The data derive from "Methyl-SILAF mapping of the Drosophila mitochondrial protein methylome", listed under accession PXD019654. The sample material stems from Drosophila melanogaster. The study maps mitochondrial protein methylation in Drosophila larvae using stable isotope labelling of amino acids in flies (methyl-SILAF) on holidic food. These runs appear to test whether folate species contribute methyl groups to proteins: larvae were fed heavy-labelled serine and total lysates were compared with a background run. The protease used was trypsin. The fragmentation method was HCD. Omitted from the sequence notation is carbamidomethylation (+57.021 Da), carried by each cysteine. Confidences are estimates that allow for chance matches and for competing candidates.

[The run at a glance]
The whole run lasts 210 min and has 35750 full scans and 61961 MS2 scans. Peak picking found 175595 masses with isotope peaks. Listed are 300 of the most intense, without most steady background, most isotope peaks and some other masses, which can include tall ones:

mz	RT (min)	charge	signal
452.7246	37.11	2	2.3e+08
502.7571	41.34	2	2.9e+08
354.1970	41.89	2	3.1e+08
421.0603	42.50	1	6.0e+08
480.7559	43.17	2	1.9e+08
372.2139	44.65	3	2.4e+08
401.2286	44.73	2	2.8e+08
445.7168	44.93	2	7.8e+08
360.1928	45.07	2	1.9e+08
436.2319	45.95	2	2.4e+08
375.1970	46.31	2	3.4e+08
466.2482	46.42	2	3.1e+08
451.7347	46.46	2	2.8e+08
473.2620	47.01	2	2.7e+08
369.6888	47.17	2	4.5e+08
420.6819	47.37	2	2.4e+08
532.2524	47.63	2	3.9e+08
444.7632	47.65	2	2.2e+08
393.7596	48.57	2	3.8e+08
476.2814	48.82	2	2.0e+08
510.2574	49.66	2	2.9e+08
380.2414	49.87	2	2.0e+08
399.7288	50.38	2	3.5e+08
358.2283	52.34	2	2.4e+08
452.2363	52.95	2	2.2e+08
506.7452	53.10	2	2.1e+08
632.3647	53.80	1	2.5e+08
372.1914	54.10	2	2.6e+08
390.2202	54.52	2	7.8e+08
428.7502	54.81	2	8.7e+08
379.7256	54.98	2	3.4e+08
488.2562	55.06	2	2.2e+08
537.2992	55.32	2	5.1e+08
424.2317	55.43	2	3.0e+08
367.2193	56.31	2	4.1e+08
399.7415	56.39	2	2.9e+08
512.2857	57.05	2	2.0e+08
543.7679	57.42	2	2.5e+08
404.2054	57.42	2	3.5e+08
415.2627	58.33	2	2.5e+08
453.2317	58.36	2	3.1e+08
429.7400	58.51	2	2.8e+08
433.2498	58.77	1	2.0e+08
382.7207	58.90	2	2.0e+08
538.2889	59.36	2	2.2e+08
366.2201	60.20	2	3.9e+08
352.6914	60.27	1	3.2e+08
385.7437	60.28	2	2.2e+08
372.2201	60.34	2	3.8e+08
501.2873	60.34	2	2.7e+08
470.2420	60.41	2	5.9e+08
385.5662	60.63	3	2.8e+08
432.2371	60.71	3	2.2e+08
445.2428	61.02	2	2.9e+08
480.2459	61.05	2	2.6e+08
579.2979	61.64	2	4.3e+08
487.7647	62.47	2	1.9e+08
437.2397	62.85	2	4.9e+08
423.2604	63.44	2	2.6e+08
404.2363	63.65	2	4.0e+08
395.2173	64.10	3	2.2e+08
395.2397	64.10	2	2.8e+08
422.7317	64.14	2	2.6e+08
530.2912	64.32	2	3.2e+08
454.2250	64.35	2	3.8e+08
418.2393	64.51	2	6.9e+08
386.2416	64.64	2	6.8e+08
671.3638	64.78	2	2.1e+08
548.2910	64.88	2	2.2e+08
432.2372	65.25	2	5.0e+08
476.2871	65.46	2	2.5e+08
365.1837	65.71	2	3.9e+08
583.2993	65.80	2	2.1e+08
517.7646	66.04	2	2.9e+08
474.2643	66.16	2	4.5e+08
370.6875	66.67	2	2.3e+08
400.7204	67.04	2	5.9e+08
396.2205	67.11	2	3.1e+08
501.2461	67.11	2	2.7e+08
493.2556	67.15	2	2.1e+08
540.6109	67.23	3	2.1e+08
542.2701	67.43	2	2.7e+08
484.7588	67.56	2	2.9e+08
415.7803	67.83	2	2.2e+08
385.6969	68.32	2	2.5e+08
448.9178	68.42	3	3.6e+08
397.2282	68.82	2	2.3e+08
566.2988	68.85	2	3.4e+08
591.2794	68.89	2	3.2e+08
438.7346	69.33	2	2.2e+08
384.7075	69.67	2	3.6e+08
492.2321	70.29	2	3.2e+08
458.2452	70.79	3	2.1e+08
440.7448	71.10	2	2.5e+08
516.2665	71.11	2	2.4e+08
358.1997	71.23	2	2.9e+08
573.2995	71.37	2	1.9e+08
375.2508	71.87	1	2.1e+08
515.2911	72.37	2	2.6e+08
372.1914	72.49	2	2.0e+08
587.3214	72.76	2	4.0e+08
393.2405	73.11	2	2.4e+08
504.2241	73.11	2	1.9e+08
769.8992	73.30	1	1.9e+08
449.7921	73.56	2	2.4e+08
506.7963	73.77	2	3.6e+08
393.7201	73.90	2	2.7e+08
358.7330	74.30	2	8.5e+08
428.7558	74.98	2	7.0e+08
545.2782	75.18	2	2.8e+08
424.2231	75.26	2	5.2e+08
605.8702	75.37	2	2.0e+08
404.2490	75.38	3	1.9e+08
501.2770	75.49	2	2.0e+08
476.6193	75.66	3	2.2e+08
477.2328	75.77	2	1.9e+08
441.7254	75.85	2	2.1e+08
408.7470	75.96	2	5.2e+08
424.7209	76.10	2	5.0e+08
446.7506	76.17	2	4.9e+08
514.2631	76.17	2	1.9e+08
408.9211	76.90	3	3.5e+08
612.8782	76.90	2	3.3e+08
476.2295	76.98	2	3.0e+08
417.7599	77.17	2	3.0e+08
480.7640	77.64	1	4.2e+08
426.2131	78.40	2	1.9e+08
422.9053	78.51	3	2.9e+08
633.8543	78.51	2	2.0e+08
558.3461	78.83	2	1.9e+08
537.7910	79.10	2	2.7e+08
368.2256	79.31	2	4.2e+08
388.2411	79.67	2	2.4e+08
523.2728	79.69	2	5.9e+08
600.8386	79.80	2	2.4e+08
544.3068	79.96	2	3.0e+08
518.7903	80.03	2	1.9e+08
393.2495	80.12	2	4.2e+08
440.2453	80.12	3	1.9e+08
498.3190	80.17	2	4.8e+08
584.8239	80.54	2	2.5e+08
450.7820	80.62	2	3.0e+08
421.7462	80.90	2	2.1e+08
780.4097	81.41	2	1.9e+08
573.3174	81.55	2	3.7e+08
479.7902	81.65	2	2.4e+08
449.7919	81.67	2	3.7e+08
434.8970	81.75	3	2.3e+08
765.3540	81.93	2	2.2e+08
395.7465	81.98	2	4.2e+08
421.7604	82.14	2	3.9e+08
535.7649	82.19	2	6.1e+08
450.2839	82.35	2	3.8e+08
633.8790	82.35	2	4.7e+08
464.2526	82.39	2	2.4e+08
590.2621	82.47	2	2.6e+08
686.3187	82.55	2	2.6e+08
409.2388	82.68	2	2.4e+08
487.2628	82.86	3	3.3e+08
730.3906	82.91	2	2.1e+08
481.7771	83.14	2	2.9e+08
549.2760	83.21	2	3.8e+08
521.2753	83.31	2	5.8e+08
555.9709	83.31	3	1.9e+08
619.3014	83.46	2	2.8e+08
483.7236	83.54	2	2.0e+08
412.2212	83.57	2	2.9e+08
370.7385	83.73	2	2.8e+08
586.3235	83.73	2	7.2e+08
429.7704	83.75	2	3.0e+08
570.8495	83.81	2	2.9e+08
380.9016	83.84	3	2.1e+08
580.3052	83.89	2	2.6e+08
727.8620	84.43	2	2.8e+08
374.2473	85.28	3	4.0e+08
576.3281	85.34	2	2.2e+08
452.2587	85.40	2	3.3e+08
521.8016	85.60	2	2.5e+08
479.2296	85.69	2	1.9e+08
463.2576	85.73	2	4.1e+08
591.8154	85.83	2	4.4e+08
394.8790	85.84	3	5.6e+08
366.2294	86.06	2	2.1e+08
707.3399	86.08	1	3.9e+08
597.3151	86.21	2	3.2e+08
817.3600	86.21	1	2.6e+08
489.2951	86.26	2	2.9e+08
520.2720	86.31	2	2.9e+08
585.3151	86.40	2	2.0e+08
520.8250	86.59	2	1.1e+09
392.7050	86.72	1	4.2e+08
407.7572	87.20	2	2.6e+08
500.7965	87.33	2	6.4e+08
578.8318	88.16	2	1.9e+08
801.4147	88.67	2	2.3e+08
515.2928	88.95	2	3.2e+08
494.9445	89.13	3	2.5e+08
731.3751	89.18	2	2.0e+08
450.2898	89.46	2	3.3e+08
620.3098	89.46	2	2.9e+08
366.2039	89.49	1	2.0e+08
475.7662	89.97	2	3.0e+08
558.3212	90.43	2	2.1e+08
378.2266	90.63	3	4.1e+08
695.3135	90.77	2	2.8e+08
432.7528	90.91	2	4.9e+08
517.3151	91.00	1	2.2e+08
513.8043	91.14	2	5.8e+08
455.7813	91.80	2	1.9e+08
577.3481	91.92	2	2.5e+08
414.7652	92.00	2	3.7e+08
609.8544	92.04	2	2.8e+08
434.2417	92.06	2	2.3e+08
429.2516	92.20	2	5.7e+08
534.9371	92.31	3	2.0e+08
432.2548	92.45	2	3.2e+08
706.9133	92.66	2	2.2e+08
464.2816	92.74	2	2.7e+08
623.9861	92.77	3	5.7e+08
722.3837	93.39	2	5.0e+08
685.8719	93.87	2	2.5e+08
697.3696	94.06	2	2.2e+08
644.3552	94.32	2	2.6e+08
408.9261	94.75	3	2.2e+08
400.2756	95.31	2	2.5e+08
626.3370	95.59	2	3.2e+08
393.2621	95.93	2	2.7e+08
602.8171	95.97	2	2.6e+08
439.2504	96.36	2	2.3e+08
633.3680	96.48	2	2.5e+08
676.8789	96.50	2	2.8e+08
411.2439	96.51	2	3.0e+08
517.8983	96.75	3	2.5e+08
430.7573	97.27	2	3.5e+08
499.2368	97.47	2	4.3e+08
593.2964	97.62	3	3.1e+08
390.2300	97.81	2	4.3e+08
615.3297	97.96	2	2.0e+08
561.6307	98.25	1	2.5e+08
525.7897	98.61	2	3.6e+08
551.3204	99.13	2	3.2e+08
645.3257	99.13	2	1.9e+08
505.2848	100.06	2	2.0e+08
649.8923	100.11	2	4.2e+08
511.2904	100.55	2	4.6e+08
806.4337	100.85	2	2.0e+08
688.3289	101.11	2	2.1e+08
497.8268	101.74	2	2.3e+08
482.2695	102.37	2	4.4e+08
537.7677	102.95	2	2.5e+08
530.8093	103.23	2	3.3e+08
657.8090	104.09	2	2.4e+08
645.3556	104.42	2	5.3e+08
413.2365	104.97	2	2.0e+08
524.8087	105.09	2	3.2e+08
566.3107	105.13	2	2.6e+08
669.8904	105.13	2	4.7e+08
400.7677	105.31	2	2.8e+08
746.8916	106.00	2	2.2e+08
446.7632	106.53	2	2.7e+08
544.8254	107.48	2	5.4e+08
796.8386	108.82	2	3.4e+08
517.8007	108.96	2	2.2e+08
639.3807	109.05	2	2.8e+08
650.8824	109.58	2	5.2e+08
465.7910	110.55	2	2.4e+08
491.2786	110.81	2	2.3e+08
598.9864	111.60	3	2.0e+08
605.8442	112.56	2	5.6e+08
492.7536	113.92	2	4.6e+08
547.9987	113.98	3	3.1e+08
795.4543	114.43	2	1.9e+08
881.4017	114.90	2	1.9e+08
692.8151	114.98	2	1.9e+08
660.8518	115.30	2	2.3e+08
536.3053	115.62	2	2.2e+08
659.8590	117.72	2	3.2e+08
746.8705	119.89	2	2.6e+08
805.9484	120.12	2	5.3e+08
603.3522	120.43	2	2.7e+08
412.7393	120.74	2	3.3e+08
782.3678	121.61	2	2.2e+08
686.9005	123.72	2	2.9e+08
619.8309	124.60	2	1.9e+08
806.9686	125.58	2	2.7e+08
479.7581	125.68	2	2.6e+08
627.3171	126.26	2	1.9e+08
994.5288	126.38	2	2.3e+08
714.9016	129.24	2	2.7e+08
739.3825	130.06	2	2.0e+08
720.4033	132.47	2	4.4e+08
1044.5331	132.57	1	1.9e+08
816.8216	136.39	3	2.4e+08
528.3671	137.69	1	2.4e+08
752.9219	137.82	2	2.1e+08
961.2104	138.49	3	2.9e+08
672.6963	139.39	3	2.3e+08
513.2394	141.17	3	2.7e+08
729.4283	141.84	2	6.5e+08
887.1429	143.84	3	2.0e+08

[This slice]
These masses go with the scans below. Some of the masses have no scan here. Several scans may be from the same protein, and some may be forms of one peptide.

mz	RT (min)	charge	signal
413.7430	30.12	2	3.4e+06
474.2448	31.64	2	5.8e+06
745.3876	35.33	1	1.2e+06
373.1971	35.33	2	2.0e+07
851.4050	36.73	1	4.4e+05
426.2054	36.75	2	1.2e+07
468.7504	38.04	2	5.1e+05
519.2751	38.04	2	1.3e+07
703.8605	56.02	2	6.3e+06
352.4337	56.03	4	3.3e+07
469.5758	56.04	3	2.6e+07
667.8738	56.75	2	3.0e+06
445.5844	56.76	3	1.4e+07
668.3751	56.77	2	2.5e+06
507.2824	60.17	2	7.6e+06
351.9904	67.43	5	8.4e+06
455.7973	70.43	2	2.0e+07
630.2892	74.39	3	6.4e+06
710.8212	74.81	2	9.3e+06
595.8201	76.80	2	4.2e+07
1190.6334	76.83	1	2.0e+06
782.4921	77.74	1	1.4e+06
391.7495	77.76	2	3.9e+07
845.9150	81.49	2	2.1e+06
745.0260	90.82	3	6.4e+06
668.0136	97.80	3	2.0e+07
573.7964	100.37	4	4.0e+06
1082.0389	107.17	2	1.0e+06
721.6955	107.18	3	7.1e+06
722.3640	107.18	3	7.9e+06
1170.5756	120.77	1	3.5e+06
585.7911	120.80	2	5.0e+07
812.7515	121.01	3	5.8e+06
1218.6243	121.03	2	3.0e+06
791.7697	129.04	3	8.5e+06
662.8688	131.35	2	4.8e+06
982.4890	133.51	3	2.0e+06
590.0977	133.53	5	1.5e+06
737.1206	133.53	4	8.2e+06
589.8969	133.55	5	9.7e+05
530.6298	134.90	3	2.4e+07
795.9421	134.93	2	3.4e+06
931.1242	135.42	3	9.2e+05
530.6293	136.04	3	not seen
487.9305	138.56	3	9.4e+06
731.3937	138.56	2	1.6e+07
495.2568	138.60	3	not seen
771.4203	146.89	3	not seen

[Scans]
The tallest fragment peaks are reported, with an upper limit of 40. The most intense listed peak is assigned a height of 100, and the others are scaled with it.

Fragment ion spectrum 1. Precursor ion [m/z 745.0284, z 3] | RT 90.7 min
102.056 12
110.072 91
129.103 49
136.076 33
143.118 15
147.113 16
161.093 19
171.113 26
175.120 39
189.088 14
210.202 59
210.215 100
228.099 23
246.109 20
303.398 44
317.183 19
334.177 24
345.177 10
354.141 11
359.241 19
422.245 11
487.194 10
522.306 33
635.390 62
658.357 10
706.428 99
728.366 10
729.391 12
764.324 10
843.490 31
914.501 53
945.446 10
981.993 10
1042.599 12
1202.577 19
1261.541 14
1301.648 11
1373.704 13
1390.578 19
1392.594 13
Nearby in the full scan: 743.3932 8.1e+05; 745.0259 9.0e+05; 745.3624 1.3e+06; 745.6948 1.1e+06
Rank 1: TSGVTDHYAVDDEHALYLAR
Estimated probability: 75%
Alternative assignments: anything else 25%
Assignments:
E immonium 102.056
H immonium 110.072
Y immonium 136.076
internal AV-CO 143.118
a2 161.093
internal AV 171.113
y1 175.120
b2 189.088
b3-H2O 228.099
b3 246.109
a4 317.183
internal YAV 334.177
b4 345.177
internal TDH 354.141
y3 359.241
y7++ 422.245
internal DHYA 487.194
y4 522.306
y5 635.390
y6 706.428
b14++ 764.324
y7 843.490
y10 1202.577
b12 1261.541
y11 1301.648
b13 1390.578

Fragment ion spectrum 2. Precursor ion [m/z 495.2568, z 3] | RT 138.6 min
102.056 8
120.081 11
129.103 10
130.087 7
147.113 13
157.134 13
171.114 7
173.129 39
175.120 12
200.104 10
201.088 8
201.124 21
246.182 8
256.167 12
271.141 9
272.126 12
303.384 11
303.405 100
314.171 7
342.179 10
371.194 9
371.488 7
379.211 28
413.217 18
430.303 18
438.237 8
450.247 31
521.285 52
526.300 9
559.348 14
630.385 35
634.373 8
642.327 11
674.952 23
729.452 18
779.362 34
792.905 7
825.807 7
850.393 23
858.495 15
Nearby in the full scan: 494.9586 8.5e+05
Rank 1: SLLQEADALAAGFR with a sodium ion in place of a proton (+21.982 Da); the site is not settled
Estimated probability: 90%
Alternative assignments: nothing close
From: Medium-chain acyl-CoA ligase ACSF2, mitochondrial (Acsf2, Q9VMR6)
Assignments:
F immonium 120.081
a2 173.129
y1 175.120
internal AAG 200.104
b2 201.124
internal ALA 256.167
internal ADAL 371.194
y3 379.211
y4 450.247
y5 521.285
y6 634.373
y12++ 642.327
b7 779.362
b8 850.393

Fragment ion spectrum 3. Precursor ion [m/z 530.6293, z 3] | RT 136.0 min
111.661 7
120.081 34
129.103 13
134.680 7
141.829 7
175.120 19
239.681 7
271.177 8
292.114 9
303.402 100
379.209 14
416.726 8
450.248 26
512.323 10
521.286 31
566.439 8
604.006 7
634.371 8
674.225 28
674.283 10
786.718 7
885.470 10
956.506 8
Relative to scan 2, this peptide measures about 106.12 Da heavier. The peaks in common include that scan's y1, y3, y4, y5 and y6. Shifted by that mass: scan 2's b7 to 885.470 (b8 here), b8 to 956.506 (b9 here).
Rank 1: KSLLQEADALAAGFR
Estimated probability: 90%
Alternative assignments: nothing close
From: Medium-chain acyl-CoA ligase ACSF2, mitochondrial (Acsf2, Q9VMR6)
Assignments:
F immonium 120.081
y1 175.120
y3 379.209
y4 450.248
y5 521.286
y6 634.371
b8 885.470
b9 956.506

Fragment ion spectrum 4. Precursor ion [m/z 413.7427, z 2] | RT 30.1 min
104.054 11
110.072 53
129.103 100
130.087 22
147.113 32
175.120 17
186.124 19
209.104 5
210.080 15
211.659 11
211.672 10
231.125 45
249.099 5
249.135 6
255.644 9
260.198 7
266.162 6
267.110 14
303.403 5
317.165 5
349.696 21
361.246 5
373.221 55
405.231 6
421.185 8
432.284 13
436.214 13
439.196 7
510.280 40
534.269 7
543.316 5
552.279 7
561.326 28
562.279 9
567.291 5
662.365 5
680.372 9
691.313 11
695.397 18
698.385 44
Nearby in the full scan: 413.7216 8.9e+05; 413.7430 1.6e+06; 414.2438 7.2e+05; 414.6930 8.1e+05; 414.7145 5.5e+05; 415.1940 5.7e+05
Rank 1: KHEATLK
Estimated probability: 90%
Alternative assignments: nothing close
From: NADH dehydrogenase [ubiquinone] 1 beta subcomplex subunit 4 (ND-B15, Q6IDF5)
Assignments:
H immonium 110.072
y1-H2O 129.103
y1-NH3 130.087
y1 147.113
b2-NH3 249.135
y2 260.198
b2 266.162
y6++ 349.696
y3 361.246
precursor-NH3++ 405.231
y4 432.284
internal HEAT 439.196
y5-H2O 543.316
y5 561.326
b5 567.291
b6-H2O 662.365
b6 680.372
y6 698.385

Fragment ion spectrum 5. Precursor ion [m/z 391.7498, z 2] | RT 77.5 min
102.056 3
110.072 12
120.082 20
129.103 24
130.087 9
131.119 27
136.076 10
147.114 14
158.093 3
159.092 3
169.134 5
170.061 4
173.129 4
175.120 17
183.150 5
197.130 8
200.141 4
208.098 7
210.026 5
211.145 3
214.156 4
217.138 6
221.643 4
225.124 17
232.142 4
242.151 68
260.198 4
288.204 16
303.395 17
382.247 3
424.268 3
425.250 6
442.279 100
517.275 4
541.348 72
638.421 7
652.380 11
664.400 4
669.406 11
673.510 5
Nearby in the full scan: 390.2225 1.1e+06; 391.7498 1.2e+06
Rank 1: LQVPLGR
Estimated probability: 99%
Alternative assignments: nothing close
From: Medium-chain acyl-CoA ligase ACSF2, mitochondrial (Acsf2, Q9VMR6)
Assignments:
y1-NH3 158.093
internal VP-CO 169.134
y1 175.120
internal PL-CO 183.150
internal VP 197.130
internal PL 211.145
a2 214.156
y4++ 221.643
b2-NH3 225.124
y2 232.142
b2 242.151
y4-H2O 424.268
y4-NH3 425.250
y4 442.279
y5 541.348
y6-NH3 652.380
y6 669.406

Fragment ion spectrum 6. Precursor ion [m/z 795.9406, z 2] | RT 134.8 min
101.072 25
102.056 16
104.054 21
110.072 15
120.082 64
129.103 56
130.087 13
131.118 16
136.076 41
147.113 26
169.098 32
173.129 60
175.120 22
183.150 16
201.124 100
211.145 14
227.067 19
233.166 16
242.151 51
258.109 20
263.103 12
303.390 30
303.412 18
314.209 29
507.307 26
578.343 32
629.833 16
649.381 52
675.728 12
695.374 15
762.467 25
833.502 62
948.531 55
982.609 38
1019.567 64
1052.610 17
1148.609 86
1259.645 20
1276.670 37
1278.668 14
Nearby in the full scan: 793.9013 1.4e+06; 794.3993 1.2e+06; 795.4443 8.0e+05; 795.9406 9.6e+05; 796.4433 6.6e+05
Rank 1: SLLQEADALAAGFRK with an M+1 precursor
Estimated probability: 99%
Alternative assignments: nothing close
From: Medium-chain acyl-CoA ligase ACSF2, mitochondrial (Acsf2, Q9VMR6)
Assignments:
Q immonium 101.072
E immonium 102.056
F immonium 120.082
y1-H2O 129.103
y1-NH3 130.087
y1 147.113
a2 173.129
b2 201.124
internal LQ 242.151
internal QE 258.109
b3 314.209
y4 507.307
y5 578.343
y12-H2O++ 629.833
y6 649.381
y13++ 695.374
y7 762.467
y8 833.502
y9 948.531
y10 1019.567
y11 1148.609
y12-NH3 1259.645
y12 1276.670

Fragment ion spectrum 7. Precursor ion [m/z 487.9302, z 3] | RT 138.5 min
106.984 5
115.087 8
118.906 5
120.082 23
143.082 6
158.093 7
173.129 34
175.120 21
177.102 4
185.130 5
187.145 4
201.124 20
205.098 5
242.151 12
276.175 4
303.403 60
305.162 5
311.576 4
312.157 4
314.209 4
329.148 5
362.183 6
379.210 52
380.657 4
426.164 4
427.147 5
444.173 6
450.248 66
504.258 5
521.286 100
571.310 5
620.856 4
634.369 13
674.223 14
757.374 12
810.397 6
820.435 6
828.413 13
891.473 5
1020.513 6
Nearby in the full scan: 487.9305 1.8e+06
Compared with scan 2, the neutral mass is about 21.98 Da lighter. The peaks in common include scan 2's b2, y1, y3, y4, y5 and y6. Moved by the same mass: that scan's b7 to 757.374, b8 to 828.413.
Rank 1: SLLQEADALAAGFR
Estimated probability: 99%
Alternative assignments: nothing close
From: Medium-chain acyl-CoA ligase ACSF2, mitochondrial (Acsf2, Q9VMR6)
Assignments:
internal AA-CO 115.087
F immonium 120.082
internal AA 143.082
y1-NH3 158.093
a2 173.129
y1 175.120
internal GF-CO 177.102
internal AL 185.130
b2 201.124
internal GF 205.098
internal LQ 242.151
y2-NH3 305.162
b3 314.209
internal QEA 329.148
y3-NH3 362.183
y3 379.210
internal QEAD 444.173
y4 450.248
y5-NH3 504.258
y5 521.286
b5 571.310
y6 634.369
b7 757.374
b8-H2O 810.397
y8 820.435
b8 828.413
y9 891.473
y10 1020.513

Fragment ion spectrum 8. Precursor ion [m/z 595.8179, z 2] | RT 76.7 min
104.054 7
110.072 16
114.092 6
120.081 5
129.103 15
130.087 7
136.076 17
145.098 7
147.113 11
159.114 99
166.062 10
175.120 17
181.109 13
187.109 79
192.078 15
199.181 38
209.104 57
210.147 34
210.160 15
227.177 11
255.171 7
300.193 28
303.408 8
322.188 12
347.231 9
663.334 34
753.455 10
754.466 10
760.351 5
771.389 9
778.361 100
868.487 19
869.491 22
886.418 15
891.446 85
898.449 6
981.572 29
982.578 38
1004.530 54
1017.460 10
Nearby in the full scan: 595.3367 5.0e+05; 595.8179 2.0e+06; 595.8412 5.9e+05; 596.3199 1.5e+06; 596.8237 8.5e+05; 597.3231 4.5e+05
Rank 1: SVIIDSNDSLK
Estimated probability: 99%
Alternative assignments: nothing close
From: Medium-chain acyl-CoA ligase ACSF2, mitochondrial (Acsf2, Q9VMR6)
Assignments:
y1-H2O 129.103
y1-NH3 130.087
y1 147.113
a2 159.114
b2 187.109
internal II-CO 199.181
internal II 227.177
b3 300.193
y3 347.231
y6 663.334
y7-H2O 760.351
y7 778.361
y8 891.446
y9 1004.530

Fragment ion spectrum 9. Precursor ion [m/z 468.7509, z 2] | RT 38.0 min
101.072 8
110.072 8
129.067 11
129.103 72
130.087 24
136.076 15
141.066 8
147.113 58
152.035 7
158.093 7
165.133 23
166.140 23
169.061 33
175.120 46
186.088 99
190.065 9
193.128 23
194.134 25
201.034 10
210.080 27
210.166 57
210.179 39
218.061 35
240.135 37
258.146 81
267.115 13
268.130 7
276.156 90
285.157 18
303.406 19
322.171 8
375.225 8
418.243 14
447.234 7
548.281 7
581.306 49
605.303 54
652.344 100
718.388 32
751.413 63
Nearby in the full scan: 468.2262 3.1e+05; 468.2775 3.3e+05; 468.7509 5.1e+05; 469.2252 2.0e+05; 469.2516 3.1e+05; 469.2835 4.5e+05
Rank 1: GQVAYKDR
Estimated probability: 99%
Alternative assignments: nothing close
From: NADH dehydrogenase [ubiquinone] 1 beta subcomplex subunit 4 (ND-B15, Q6IDF5)
Assignments:
Q immonium 101.072
Y immonium 136.076
a2 158.093
b2-NH3 169.061
y1 175.120
b2 186.088
b3-NH3 268.130
b3 285.157
y3 418.243
y4 581.306
y5 652.344
y6 751.413

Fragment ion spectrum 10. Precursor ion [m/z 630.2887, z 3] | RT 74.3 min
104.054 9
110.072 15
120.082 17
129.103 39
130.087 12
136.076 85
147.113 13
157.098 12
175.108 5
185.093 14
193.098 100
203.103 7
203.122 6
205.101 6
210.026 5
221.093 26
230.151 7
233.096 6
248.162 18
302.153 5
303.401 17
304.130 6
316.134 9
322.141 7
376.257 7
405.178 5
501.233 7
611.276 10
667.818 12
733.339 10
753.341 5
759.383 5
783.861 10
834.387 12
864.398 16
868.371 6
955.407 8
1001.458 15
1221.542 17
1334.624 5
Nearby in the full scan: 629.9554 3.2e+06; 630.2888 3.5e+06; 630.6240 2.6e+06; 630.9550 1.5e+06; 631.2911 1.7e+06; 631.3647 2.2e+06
Rank 1: GYTTMLGYHDDEEKTK with an M+1 precursor
Estimated probability: 99%
Alternative assignments: nothing close
From: Medium-chain acyl-CoA ligase ACSF2, mitochondrial (Acsf2, Q9VMR6)
Assignments:
M immonium 104.054
H immonium 110.072
y1-H2O 129.103
y1-NH3 130.087
Y immonium 136.076
y1 147.113
internal TT-CO 175.108
internal TT-H2O 185.093
a2 193.098
internal TT 203.103
internal TM-CO 205.101
b2 221.093
y2-H2O 230.151
internal TM 233.096
y2 248.162
internal MLG 302.153
b3-H2O 304.130
b3 322.141
y3 376.257
b4-H2O 405.178
y8++ 501.233
y10++ 611.276
y11++ 667.818
y12++ 733.339
y13++ 783.861
y14++ 834.387
y7 864.398
y8 1001.458
y10 1221.542
y11 1334.624

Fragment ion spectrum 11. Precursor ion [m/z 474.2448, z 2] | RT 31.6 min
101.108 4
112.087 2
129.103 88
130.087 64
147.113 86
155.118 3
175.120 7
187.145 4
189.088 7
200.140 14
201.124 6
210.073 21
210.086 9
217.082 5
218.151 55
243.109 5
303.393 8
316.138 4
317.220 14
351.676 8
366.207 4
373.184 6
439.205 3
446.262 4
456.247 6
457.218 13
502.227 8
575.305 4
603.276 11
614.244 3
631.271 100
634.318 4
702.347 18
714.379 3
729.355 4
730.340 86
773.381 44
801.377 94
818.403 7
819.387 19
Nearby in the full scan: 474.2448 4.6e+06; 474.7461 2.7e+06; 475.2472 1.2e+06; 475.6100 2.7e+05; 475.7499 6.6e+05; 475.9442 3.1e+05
Rank 1: SEREEVAK
Estimated probability: 99%
Alternative assignments: nothing close
From: Medium-chain acyl-CoA ligase ACSF2, mitochondrial (Acsf2, Q9VMR6)
Assignments:
K immonium 101.108
R-NH3 immonium 112.087
y1-H2O 129.103
y1-NH3 130.087
y1 147.113
a2 189.088
y2-H2O 200.140
y2-NH3 201.124
b2 217.082
y2 218.151
b5++ 316.138
y3 317.220
y6++ 366.207
b3 373.184
y4 446.262
b4 502.227
y5 575.305
a5 603.276
b5-NH3 614.244
b5 631.271
a6 702.347
y6-NH3 714.379
b6 730.340
a7 773.381
b7 801.377

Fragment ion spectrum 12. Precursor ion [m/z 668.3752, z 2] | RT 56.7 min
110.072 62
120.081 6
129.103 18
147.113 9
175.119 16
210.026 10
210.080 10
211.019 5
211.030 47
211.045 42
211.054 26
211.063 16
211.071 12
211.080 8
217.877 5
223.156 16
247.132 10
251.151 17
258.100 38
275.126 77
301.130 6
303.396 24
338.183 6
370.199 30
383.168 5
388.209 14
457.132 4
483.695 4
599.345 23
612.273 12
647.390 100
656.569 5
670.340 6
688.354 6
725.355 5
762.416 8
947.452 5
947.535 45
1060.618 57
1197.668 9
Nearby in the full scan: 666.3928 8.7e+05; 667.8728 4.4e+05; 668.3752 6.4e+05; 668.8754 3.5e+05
Rank 1: HHIGKDPLVYR with an M+1 precursor
Estimated probability: 99%
Alternative assignments: nothing close
From: Medium-chain acyl-CoA ligase ACSF2, mitochondrial (Acsf2, Q9VMR6)
Assignments:
H immonium 110.072
y1 175.119
internal HI-CO 223.156
a2 247.132
internal HI 251.151
b2 275.126
y2 338.183
b3-H2O 370.199
b3 388.209
y10++ 599.345
y5 647.390
b6-H2O 670.340
b6 688.354
y6 762.416
y8 947.535
y9 1060.618
y10 1197.668

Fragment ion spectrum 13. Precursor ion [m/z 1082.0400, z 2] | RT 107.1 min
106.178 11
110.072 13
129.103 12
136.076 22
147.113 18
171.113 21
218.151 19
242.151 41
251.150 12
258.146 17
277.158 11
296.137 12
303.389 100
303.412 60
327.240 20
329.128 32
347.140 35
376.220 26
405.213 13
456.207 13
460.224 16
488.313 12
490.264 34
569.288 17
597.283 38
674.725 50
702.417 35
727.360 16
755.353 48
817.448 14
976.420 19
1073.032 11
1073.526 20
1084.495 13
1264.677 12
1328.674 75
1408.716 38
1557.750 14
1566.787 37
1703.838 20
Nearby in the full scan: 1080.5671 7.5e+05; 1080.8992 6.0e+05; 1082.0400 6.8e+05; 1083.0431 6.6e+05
Rank 1: CSVIHGTPTMYVDLVNTQK
Estimated probability: 99%
Alternative assignments: nothing close
From: Medium-chain acyl-CoA ligase ACSF2, mitochondrial (Acsf2, Q9VMR6)
Assignments:
H immonium 110.072
y1-H2O 129.103
Y immonium 136.076
y1 147.113
internal IH 251.150
y2-NH3 258.146
internal HGT 296.137
b3-H2O 329.128
b3 347.140
y3 376.220
b4 460.224
y4 490.264
a5 569.288
b5 597.283
y6 702.417
a7 727.360
b7 755.353
y7 817.448
precursor-H2O++ 1073.032
precursor-NH3++ 1073.526
b10 1084.495
y12 1408.716
y14 1566.787
y15 1703.838

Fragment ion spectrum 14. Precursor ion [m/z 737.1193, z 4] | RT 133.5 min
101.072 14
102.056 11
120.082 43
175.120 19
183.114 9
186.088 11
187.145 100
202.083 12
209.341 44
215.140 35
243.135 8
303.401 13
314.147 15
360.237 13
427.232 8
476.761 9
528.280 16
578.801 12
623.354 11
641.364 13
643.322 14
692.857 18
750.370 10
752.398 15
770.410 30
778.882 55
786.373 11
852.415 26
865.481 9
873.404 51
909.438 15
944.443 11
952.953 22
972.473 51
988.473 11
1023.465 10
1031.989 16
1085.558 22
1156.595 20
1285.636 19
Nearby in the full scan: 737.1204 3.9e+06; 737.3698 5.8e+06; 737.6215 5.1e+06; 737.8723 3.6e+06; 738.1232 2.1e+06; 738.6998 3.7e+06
Rank 1: TIGQQLELSASNFGDVEAIVSCHEGKR
Estimated probability: 99%
Alternative assignments: nothing close
From: Medium-chain acyl-CoA ligase ACSF2, mitochondrial (Acsf2, Q9VMR6)
Assignments:
Q immonium 101.072
E immonium 102.056
F immonium 120.082
y1 175.120
internal GQ 186.088
a2 187.145
internal SN 202.083
b2 215.140
internal LE 243.135
internal GQQ 314.147
y3 360.237
internal IGQQ 427.232
b5 528.280
y10++ 578.801
b6-H2O 623.354
b6 641.364
y11++ 643.322
y12++ 692.857
y13++ 750.370
b7-H2O 752.398
b7 770.410
y14++ 778.882
y6 786.373
y15++ 852.415
b8-H2O 865.481
y7 873.404
y16++ 909.438
y17-NH3++ 944.443
y17++ 952.953
y8 972.473
y18++ 988.473
y19++ 1031.989
y9 1085.558
y10 1156.595
y11 1285.636

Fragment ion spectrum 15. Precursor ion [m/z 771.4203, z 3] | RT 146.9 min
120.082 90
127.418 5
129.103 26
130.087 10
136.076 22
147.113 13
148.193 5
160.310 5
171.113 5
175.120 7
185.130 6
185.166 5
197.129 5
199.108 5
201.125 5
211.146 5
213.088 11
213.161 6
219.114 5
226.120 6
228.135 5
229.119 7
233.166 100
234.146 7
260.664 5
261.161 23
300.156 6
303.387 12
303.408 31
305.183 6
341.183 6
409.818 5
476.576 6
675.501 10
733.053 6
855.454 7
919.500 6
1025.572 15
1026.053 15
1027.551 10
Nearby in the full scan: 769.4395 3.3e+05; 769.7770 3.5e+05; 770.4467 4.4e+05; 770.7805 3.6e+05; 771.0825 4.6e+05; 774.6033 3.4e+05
Rank 1: not identified

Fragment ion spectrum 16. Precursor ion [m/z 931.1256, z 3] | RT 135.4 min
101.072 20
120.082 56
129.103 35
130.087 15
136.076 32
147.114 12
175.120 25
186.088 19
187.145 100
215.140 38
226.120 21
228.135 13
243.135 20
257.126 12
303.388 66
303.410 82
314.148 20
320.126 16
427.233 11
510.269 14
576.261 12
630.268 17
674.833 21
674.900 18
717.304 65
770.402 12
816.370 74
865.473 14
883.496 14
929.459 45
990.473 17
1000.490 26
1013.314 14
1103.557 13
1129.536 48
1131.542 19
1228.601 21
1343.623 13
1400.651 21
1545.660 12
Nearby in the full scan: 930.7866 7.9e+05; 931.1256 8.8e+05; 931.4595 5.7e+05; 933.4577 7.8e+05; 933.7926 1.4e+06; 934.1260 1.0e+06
Rank 1: TIGQQLELSASNFGDVEAIVSCHEGK with an M+2 precursor
Estimated probability: 99%
Alternative assignments: nothing close
From: Medium-chain acyl-CoA ligase ACSF2, mitochondrial (Acsf2, Q9VMR6)
Assignments:
Q immonium 101.072
F immonium 120.082
y1-H2O 129.103
y1-NH3 130.087
y1 147.114
internal GQ 186.088
a2 187.145
b2 215.140
internal LE 243.135
internal QQ 257.126
internal GQQ 314.148
internal FGD 320.126
internal IGQQ 427.233
b5-H2O 510.269
y5 630.268
y6 717.304
b7 770.402
y7 816.370
b8-H2O 865.473
b8 883.496
y8 929.459
y9 1000.490
y10 1129.536
y21++ 1131.542
y11 1228.601
y12 1343.623
y13 1400.651

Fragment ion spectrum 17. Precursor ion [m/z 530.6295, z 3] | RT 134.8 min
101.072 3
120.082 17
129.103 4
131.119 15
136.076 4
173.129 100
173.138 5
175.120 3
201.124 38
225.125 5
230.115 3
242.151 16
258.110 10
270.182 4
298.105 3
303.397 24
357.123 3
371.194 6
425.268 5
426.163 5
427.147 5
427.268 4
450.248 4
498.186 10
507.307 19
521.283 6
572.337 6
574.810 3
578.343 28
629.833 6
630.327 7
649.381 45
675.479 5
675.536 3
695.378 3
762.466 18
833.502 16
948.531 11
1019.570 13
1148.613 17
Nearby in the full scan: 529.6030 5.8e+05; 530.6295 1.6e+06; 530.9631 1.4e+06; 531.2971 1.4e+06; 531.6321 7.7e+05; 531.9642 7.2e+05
Against scan 7, this peptide measures about 128.10 Da heavier. Shared peaks include that scan's b2. Shifted by that mass: that scan's y3 to 507.307 (y4 here), y4 to 578.343 (y5 here), y5 to 649.381 (y6 here), y6 to 762.466 (y7 here), y8 to 948.531 (y9 here).
Rank 1: SLLQEADALAAGFRK
Estimated probability: 99%
Alternative assignments: nothing close
From: Medium-chain acyl-CoA ligase ACSF2, mitochondrial (Acsf2, Q9VMR6)
Assignments:
Q immonium 101.072
F immonium 120.082
y1-H2O 129.103
a2 173.129
b2 201.124
internal QE-CO 230.115
internal LQ 242.151
internal QE 258.110
internal LQE 371.194
y4 507.307
y11++ 574.810
y5 578.343
y12-H2O++ 629.833
y12-NH3++ 630.327
y6 649.381
y13++ 695.378
y7 762.466
y8 833.502
y9 948.531
y10 1019.570
y11 1148.613

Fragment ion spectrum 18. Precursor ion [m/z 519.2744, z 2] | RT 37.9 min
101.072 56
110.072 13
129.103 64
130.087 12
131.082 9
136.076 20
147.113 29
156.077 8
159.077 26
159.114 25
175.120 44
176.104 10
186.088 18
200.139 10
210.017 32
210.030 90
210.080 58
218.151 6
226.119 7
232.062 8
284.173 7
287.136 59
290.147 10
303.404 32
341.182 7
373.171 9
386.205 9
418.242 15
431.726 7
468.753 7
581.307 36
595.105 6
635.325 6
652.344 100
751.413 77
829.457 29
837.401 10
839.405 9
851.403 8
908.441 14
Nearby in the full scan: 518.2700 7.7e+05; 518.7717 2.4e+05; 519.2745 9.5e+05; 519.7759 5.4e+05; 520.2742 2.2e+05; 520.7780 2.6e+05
Relative to scan 9, this peptide measures about 101.05 Da heavier. The two peak together, so the shorter may have broken off the longer in the ion source. The peaks in common include scan 9's y1, y3, y4, y5 and y6. Moved by the same mass: that scan's b2 to 287.136 (b3 here), b3 to 386.205 (b4 here).
Rank 1: TGQVAYKDR
Estimated probability: 99%
Alternative assignments: nothing close
From: NADH dehydrogenase [ubiquinone] 1 beta subcomplex subunit 4 (ND-B15, Q6IDF5)
Assignments:
Q immonium 101.072
a2 131.082
Y immonium 136.076
b2 159.077
y1 175.120
internal GQ 186.088
b3 287.136
y2 290.147
b4 386.205
y3 418.242
y7-NH3++ 431.726
y8++ 468.753
y4 581.307
y5 652.344
y6 751.413

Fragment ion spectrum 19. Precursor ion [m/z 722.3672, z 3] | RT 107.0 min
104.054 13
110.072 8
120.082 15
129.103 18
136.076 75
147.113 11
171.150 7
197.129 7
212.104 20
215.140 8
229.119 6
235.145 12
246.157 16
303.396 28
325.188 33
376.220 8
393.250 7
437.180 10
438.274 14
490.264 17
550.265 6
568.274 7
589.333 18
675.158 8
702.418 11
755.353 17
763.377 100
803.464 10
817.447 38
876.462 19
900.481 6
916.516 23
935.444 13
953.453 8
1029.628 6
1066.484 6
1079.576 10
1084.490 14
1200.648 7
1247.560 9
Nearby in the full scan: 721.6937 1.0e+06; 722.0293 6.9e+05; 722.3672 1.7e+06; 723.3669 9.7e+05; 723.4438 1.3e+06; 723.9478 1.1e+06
Rank 1: CSVIHGTPTMYVDLVNTQK with an M+2 precursor
Estimated probability: 99%
Alternative assignments: nothing close
From: Medium-chain acyl-CoA ligase ACSF2, mitochondrial (Acsf2, Q9VMR6)
Assignments:
M immonium 104.054
H immonium 110.072
y1-H2O 129.103
Y immonium 136.076
y1 147.113
internal DL 229.119
y3 376.220
y4 490.264
y5 589.333
y6 702.418
b7 755.353
y7 817.447
y8 916.516
b9-H2O 935.444
b9 953.453
b10-H2O 1066.484
y9 1079.576
b10 1084.490
b11 1247.560

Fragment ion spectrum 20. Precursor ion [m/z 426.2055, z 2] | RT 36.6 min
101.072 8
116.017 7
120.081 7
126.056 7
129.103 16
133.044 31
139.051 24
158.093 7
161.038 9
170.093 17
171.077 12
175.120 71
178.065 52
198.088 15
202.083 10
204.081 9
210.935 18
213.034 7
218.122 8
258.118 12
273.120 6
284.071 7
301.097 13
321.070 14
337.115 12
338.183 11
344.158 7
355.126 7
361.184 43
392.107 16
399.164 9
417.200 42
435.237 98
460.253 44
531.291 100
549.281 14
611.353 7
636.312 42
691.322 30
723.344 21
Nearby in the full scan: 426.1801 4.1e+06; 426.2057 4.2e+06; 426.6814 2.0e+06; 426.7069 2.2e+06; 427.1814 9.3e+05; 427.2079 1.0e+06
Rank 1: QSSNPYR
Estimated probability: 99%
Alternative assignments: nothing close
From: NADH dehydrogenase [ubiquinone] 1 beta subcomplex subunit 4 (ND-B15, Q6IDF5)
Assignments:
a1 101.072
y1-NH3 158.093
y1 175.120
b2-H2O 198.088
y2 338.183
b4-H2O 399.164
precursor-H2O++ 417.200
y3 435.237
y4 549.281
y5 636.312
y6 723.344
Likely co-fragmented peptide: CCAVADR, charge 2, m/z 426.18; its peaks: b2 321.070, y3 361.184, b3 392.107, y4 460.253, y5 531.291, y6 691.322

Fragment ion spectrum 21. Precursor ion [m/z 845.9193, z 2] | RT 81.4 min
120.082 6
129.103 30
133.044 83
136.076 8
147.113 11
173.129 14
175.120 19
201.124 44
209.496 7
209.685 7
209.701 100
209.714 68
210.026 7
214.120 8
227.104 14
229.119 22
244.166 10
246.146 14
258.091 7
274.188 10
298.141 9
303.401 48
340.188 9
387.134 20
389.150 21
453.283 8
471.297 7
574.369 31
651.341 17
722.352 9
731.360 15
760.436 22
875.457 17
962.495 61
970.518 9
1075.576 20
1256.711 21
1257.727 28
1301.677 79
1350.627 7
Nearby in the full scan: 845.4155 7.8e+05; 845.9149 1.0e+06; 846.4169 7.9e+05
Rank 1: DICPEISDADTGKIR with an M+1 precursor
Estimated probability: 99%
Alternative assignments: nothing close
From: Medium-chain acyl-CoA ligase ACSF2, mitochondrial (Acsf2, Q9VMR6)
Assignments:
C(cam) immonium 133.044
y1 175.120
a2 201.124
b2 229.119
internal PEI 340.188
internal CPE 387.134
b3 389.150
y5 574.369
y12++ 651.341
y13-H2O++ 722.352
y13++ 731.360
y7 760.436
y8 875.457
y9 962.495
y10 1075.576
y12 1301.677

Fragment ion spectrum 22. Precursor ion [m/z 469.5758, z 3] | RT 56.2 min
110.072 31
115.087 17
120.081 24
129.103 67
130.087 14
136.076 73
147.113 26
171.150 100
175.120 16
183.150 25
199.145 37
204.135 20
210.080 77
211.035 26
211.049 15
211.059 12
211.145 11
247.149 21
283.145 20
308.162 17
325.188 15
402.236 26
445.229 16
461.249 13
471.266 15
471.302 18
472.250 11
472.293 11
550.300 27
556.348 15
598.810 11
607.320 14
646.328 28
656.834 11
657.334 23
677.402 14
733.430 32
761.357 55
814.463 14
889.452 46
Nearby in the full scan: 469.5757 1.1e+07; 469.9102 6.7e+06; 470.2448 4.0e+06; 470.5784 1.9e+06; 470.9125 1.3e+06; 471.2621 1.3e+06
Rank 1: VSNYEHFKPTGK
Estimated probability: 99%
Alternative assignments: nothing close
From: NADH dehydrogenase [ubiquinone] 1 beta subcomplex subunit 4 (ND-B15, Q6IDF5)
Assignments:
H immonium 110.072
F immonium 120.081
y1-H2O 129.103
y1-NH3 130.087
Y immonium 136.076
y1 147.113
y2 204.135
b3-H2O 283.145
y4 402.236
y8++ 472.250
y6 677.402
y7 814.463

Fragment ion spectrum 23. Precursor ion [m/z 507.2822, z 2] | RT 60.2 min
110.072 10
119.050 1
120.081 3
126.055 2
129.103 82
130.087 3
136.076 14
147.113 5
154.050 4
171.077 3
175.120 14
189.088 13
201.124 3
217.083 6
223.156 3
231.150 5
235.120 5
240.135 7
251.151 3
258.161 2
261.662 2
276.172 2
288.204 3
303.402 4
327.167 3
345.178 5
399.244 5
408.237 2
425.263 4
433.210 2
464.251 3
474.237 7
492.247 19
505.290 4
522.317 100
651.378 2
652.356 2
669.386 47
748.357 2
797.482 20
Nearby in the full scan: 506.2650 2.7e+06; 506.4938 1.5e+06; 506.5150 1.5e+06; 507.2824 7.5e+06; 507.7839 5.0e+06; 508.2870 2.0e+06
Rank 1: SEKFPHLR
Estimated probability: 99%
Alternative assignments: nothing close
From: Medium-chain acyl-CoA ligase ACSF2, mitochondrial (Acsf2, Q9VMR6)
Assignments:
H immonium 110.072
F immonium 120.081
y1 175.120
a2 189.088
b2 217.083
internal HL-CO 223.156
internal PH 235.120
internal HL 251.151
y4++ 261.662
internal KF 276.172
y2 288.204
b3-H2O 327.167
b3 345.178
y6++ 399.244
y3-NH3 408.237
y3 425.263
a4 464.251
b4-H2O 474.237
b4 492.247
y4-NH3 505.290
y4 522.317
y5-NH3 652.356
y5 669.386
y6 797.482

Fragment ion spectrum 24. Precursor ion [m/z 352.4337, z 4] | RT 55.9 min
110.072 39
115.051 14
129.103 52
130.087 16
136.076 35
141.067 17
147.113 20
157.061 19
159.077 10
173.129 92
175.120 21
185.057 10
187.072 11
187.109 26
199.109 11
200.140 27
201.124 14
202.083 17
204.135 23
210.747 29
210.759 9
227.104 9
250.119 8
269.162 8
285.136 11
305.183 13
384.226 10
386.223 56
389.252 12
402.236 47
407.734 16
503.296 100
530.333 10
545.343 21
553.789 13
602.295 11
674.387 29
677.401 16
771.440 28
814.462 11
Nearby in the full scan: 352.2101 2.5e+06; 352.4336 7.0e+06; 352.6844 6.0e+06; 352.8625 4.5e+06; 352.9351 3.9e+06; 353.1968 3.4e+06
The same neutral mass as scan 22, in a different charge state and at about the same time. The peaks in common include that scan's y1, y2, y4, y6 and y7.
Rank 1: VSNYEHFKPTGK
Estimated probability: 99%
Alternative assignments: nothing close
From: NADH dehydrogenase [ubiquinone] 1 beta subcomplex subunit 4 (ND-B15, Q6IDF5)
Assignments:
H immonium 110.072
y1-H2O 129.103
y1-NH3 130.087
Y immonium 136.076
y1 147.113
b2 187.109
y2 204.135
y3 305.183
y4-H2O 384.226
y4 402.236
y7++ 407.734
y5 530.333
y9++ 553.789
b10++ 602.295
y6 677.401
y7 814.462

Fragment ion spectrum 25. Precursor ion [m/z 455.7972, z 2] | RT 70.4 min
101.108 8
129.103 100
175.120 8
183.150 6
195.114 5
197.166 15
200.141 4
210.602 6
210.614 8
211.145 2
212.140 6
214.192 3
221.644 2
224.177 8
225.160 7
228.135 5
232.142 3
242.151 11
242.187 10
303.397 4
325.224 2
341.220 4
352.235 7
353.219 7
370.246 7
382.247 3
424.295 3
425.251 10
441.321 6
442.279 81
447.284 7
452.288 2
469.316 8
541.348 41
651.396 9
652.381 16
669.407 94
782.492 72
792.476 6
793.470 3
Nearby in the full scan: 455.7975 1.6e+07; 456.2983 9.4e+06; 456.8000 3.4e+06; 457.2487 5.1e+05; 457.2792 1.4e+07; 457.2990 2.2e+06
Relative to scan 5, the neutral mass is about 128.09 Da heavier. The peaks in common include scan 5's y1, y2, y4, y4++, y5 and y6. Moved by the same mass: that scan's b2 to 370.246 (b3 here).
Rank 1: KLQVPLGR
Estimated probability: 99%
Alternative assignments: nothing close
From: Medium-chain acyl-CoA ligase ACSF2, mitochondrial (Acsf2, Q9VMR6)
Assignments:
a1 101.108
y1 175.120
internal PL-CO 183.150
internal QV-CO 200.141
internal PL 211.145
a2 214.192
y4++ 221.644
b2-H2O 224.177
b2-NH3 225.160
internal QV 228.135
y2 232.142
internal LQ 242.151
b2 242.187
internal LQV 341.220
b3-H2O 352.235
b3-NH3 353.219
b3 370.246
y4-NH3 425.251
a4 441.321
y4 442.279
precursor-NH3++ 447.284
b4-NH3 452.288
b4 469.316
y5 541.348
y6-NH3 652.381
y6 669.407
y7 782.492

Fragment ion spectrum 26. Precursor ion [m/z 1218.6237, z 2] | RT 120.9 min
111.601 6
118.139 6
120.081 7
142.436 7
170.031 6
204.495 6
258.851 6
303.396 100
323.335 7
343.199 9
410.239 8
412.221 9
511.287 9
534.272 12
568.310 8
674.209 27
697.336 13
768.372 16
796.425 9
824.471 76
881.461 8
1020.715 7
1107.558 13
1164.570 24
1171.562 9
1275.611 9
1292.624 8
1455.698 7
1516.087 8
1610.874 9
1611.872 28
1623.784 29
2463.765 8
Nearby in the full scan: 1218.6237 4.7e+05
Rank 1: AGLTSVGLNPAYQGPEIAYCLNK
Estimated probability: 90%
Alternative assignments: nothing close
From: Medium-chain acyl-CoA ligase ACSF2, mitochondrial (Acsf2, Q9VMR6)
Assignments:
b4 343.199
b5-H2O 412.221
b6-H2O 511.287
y4 534.272
b7-H2O 568.310
y5 697.336
y6 768.372
b9-NH3 796.425
y7 881.461
y9 1107.558
y10 1164.570
y11-NH3 1275.611
y11 1292.624
y12 1455.698
y14 1623.784

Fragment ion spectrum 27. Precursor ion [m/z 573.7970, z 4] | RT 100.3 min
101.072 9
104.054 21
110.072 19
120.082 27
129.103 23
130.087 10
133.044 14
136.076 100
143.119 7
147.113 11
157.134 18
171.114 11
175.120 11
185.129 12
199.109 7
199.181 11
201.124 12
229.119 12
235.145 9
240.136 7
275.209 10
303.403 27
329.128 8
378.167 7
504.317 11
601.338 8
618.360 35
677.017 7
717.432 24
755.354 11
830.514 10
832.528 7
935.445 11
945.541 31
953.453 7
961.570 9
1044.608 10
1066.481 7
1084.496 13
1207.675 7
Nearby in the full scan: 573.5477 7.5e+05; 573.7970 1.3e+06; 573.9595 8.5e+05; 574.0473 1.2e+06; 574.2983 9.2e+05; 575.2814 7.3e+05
Rank 1: CSVIHGTPTMYVDLVNTQKK with an M+1 precursor
Estimated probability: 99%
Alternative assignments: nothing close
From: Medium-chain acyl-CoA ligase ACSF2, mitochondrial (Acsf2, Q9VMR6)
Assignments:
Q immonium 101.072
M immonium 104.054
H immonium 110.072
y1-H2O 129.103
y1-NH3 130.087
a1 133.044
Y immonium 136.076
y1 147.113
internal TP-CO 171.114
internal TP 199.109
internal DL-CO 201.124
internal DL 229.119
y2 275.209
b3-H2O 329.128
internal YVD 378.167
y4 504.317
y5-NH3 601.338
y5 618.360
y6 717.432
b7 755.354
y7 830.514
b9-H2O 935.445
y8 945.541
b9 953.453
y9 1044.608
b10-H2O 1066.481
b10 1084.496
y10 1207.675

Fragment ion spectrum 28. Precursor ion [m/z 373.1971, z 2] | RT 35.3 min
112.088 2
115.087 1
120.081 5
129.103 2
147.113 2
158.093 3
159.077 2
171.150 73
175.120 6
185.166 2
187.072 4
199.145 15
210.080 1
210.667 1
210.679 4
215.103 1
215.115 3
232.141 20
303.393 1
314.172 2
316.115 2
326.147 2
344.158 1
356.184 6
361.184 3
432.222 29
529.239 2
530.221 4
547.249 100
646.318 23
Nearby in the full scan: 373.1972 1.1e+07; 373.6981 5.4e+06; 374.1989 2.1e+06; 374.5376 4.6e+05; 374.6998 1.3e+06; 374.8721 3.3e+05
Rank 1: VVDAEGR
Estimated probability: 99%
Alternative assignments: nothing close
From: Medium-chain acyl-CoA ligase ACSF2, mitochondrial (Acsf2, Q9VMR6)
Assignments:
R-NH3 immonium 112.088
y1-NH3 158.093
internal DA-CO 159.077
a2 171.150
y1 175.120
internal DA 187.072
b2 199.145
internal VD 215.103
y2-NH3 215.115
y2 232.141
b3 314.172
internal DAE 316.115
y3-NH3 344.158
y3 361.184
y4 432.222
y5-H2O 529.239
y5-NH3 530.221
y5 547.249
y6 646.318

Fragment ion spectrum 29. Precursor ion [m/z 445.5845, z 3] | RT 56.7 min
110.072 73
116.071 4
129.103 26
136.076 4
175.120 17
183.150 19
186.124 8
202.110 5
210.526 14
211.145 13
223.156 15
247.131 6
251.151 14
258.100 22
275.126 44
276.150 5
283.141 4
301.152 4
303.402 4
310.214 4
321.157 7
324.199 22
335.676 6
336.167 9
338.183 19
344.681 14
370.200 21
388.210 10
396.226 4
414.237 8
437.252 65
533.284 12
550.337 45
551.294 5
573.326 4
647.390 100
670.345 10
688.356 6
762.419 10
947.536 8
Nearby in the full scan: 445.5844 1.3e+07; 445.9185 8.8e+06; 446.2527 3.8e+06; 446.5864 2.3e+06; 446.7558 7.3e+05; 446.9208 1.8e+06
Rank 1: HHIGKDPLVYR
Estimated probability: 99%
Alternative assignments: nothing close
From: Medium-chain acyl-CoA ligase ACSF2, mitochondrial (Acsf2, Q9VMR6)
Assignments:
H immonium 110.072
Y immonium 136.076
y1 175.120
internal PL-CO 183.150
internal GK 186.124
internal PL 211.145
internal HI-CO 223.156
a2 247.131
internal HI 251.151
b2 275.126
internal GKD 301.152
internal PLV 310.214
y2-NH3 321.157
y5++ 324.199
b6-H2O++ 335.676
b6-NH3++ 336.167
y2 338.183
b6++ 344.681
b3-H2O 370.200
b3 388.210
internal IGKD 414.237
y3 437.252
y4 550.337
b5 573.326
y5 647.390
b6-H2O 670.345
b6 688.356
y6 762.419
y8 947.536

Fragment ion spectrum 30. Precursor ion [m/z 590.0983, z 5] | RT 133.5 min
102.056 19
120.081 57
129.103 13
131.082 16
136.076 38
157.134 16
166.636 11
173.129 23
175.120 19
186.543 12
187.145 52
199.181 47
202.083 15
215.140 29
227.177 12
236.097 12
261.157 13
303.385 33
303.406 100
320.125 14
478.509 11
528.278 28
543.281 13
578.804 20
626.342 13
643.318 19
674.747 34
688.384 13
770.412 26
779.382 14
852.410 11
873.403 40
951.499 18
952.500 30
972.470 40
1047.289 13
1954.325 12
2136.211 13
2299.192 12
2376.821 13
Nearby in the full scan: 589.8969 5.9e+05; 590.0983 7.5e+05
Rank 1: TIGQQLELSASNFGDVEAIVSCHEGKR with an M+1 precursor
Estimated probability: 85%
Alternative assignments: anything else 15%
From: Medium-chain acyl-CoA ligase ACSF2, mitochondrial (Acsf2, Q9VMR6)
Assignments:
E immonium 102.056
F immonium 120.081
y1 175.120
a2 187.145
internal SN 202.083
b2 215.140
internal FGD 320.125
b5 528.278
y9++ 543.281
y10++ 578.804
y5 626.342
y11++ 643.318
b7 770.412
y15++ 852.410
y7 873.403
b9-H2O 952.500
y8 972.470

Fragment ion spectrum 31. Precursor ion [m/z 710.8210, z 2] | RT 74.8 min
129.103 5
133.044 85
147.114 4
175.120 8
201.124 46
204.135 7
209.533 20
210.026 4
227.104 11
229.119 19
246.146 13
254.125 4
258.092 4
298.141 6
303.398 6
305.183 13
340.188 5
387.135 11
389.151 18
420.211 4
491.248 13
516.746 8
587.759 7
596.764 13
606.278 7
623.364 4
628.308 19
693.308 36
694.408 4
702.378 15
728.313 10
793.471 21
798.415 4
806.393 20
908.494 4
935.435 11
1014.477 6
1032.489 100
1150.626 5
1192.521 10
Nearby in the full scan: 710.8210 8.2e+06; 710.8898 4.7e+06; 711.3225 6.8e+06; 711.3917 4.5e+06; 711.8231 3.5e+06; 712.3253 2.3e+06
Rank 1: DICPEISDADTGK
Estimated probability: 99%
Alternative assignments: nothing close
From: Medium-chain acyl-CoA ligase ACSF2, mitochondrial (Acsf2, Q9VMR6)
Assignments:
y1-H2O 129.103
C(cam) immonium 133.044
y1 147.114
a2 201.124
y2 204.135
internal PE 227.104
b2 229.119
internal CP 258.092
y3 305.183
internal PEI 340.188
internal CPE 387.135
b3 389.151
y4 420.211
y5 491.248
y10++ 516.746
y11-H2O++ 587.759
y11++ 596.764
y6 606.278
y7 693.308
y8 806.393
y9 935.435
y10-H2O 1014.477
y10 1032.489
y11 1192.521

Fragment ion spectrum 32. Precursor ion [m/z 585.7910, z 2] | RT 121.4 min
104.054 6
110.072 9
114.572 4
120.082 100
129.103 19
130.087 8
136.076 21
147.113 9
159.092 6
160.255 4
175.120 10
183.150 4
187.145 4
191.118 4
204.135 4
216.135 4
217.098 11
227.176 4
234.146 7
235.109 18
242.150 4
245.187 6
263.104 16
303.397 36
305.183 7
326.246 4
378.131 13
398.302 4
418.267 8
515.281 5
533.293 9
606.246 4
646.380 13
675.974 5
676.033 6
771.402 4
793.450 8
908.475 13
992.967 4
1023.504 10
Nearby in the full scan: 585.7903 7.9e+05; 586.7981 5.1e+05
Rank 1: FDDFLDLASK
Estimated probability: 99%
Alternative assignments: nothing close
From: Medium-chain acyl-CoA ligase ACSF2, mitochondrial (Acsf2, Q9VMR6)
Assignments:
F immonium 120.082
y1-H2O 129.103
y1-NH3 130.087
y1 147.113
y2-H2O 216.135
y2 234.146
a2 235.109
b2 263.104
y3 305.183
b3 378.131
y4 418.267
y5-H2O 515.281
y5 533.293
y6 646.380
y7 793.450
y8 908.475
y9 1023.504

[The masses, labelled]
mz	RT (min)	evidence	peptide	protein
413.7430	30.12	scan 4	KHEATLK	ND-B15
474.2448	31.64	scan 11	SEREEVAK	Acsf2
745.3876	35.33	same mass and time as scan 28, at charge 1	VVDAEGR	Acsf2
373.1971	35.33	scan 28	VVDAEGR	Acsf2
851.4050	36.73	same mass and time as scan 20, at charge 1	QSSNPYR	ND-B15
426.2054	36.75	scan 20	QSSNPYR	ND-B15
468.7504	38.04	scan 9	GQVAYKDR	ND-B15
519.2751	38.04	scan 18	TGQVAYKDR	ND-B15
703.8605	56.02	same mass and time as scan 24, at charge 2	VSNYEHFKPTGK	ND-B15
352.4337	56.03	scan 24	VSNYEHFKPTGK	ND-B15
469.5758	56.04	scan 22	VSNYEHFKPTGK	ND-B15
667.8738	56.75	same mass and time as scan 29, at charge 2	HHIGKDPLVYR	Acsf2
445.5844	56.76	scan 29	HHIGKDPLVYR	Acsf2
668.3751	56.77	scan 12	HHIGKDPLVYR with an M+1 precursor	Acsf2
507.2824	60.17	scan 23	SEKFPHLR	Acsf2
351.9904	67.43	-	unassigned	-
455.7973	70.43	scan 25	KLQVPLGR	Acsf2
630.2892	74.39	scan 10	GYTTMLGYHDDEEKTK with an M+1 precursor	Acsf2
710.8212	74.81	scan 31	DICPEISDADTGK	Acsf2
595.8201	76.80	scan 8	SVIIDSNDSLK	Acsf2
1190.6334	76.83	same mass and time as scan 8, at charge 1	SVIIDSNDSLK	Acsf2
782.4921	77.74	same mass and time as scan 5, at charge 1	LQVPLGR	Acsf2
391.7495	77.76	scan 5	LQVPLGR	Acsf2
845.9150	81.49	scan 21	DICPEISDADTGKIR with an M+1 precursor	Acsf2
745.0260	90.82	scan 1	TSGVTDHYAVDDEHALYLAR (uncertain)	-
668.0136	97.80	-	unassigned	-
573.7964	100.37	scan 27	CSVIHGTPTMYVDLVNTQKK with an M+1 precursor	Acsf2
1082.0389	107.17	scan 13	CSVIHGTPTMYVDLVNTQK	Acsf2
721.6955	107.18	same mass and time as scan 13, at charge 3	CSVIHGTPTMYVDLVNTQK	Acsf2
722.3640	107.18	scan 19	CSVIHGTPTMYVDLVNTQK with an M+2 precursor	Acsf2
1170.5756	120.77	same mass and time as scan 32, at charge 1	FDDFLDLASK	Acsf2
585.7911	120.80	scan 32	FDDFLDLASK	Acsf2
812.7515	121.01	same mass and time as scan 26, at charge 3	AGLTSVGLNPAYQGPEIAYCLNK	Acsf2
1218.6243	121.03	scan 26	AGLTSVGLNPAYQGPEIAYCLNK	Acsf2
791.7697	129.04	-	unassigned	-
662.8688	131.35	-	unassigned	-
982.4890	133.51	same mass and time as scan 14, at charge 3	TIGQQLELSASNFGDVEAIVSCHEGKR	Acsf2
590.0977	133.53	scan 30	TIGQQLELSASNFGDVEAIVSCHEGKR with an M+1 precursor	Acsf2
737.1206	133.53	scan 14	TIGQQLELSASNFGDVEAIVSCHEGKR	Acsf2
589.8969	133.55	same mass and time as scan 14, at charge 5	TIGQQLELSASNFGDVEAIVSCHEGKR	Acsf2
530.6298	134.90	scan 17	SLLQEADALAAGFRK	Acsf2
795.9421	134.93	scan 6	SLLQEADALAAGFRK with an M+1 precursor	Acsf2
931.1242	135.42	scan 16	TIGQQLELSASNFGDVEAIVSCHEGK with an M+2 precursor	Acsf2
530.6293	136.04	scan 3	KSLLQEADALAAGFR	Acsf2
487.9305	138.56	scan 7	SLLQEADALAAGFR	Acsf2
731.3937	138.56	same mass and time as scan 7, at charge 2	SLLQEADALAAGFR	Acsf2
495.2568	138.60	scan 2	SLLQEADALAAGFR, carrying a sodium ion in place of a proton (+21.982 Da) at an undetermined site	Acsf2
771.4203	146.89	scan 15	unassigned	-

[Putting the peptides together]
- Scans 2, 3, 5, 6, 7, 8, 10, 11, 12, 13, 14, 16, 17, 19, 21, 23, 25, 26, 27, 28, 29, 30, 31 and 32: 19 peptides of Medium-chain acyl-CoA ligase ACSF2, mitochondrial (Acsf2, Q9VMR6). These scans cover residues 37-74, 78-93, 122-144, 167-200, 205-222, 320-346, 414-420 and 434-449 of its 593 residues.
- Scans 4, 9, 18, 20, 22 and 24: 5 peptides of NADH dehydrogenase [ubiquinone] 1 beta subcomplex subunit 4 (ND-B15, Q6IDF5). These scans cover residues 14-20, 28-34, 56-67 and 100-108 of its 113 residues.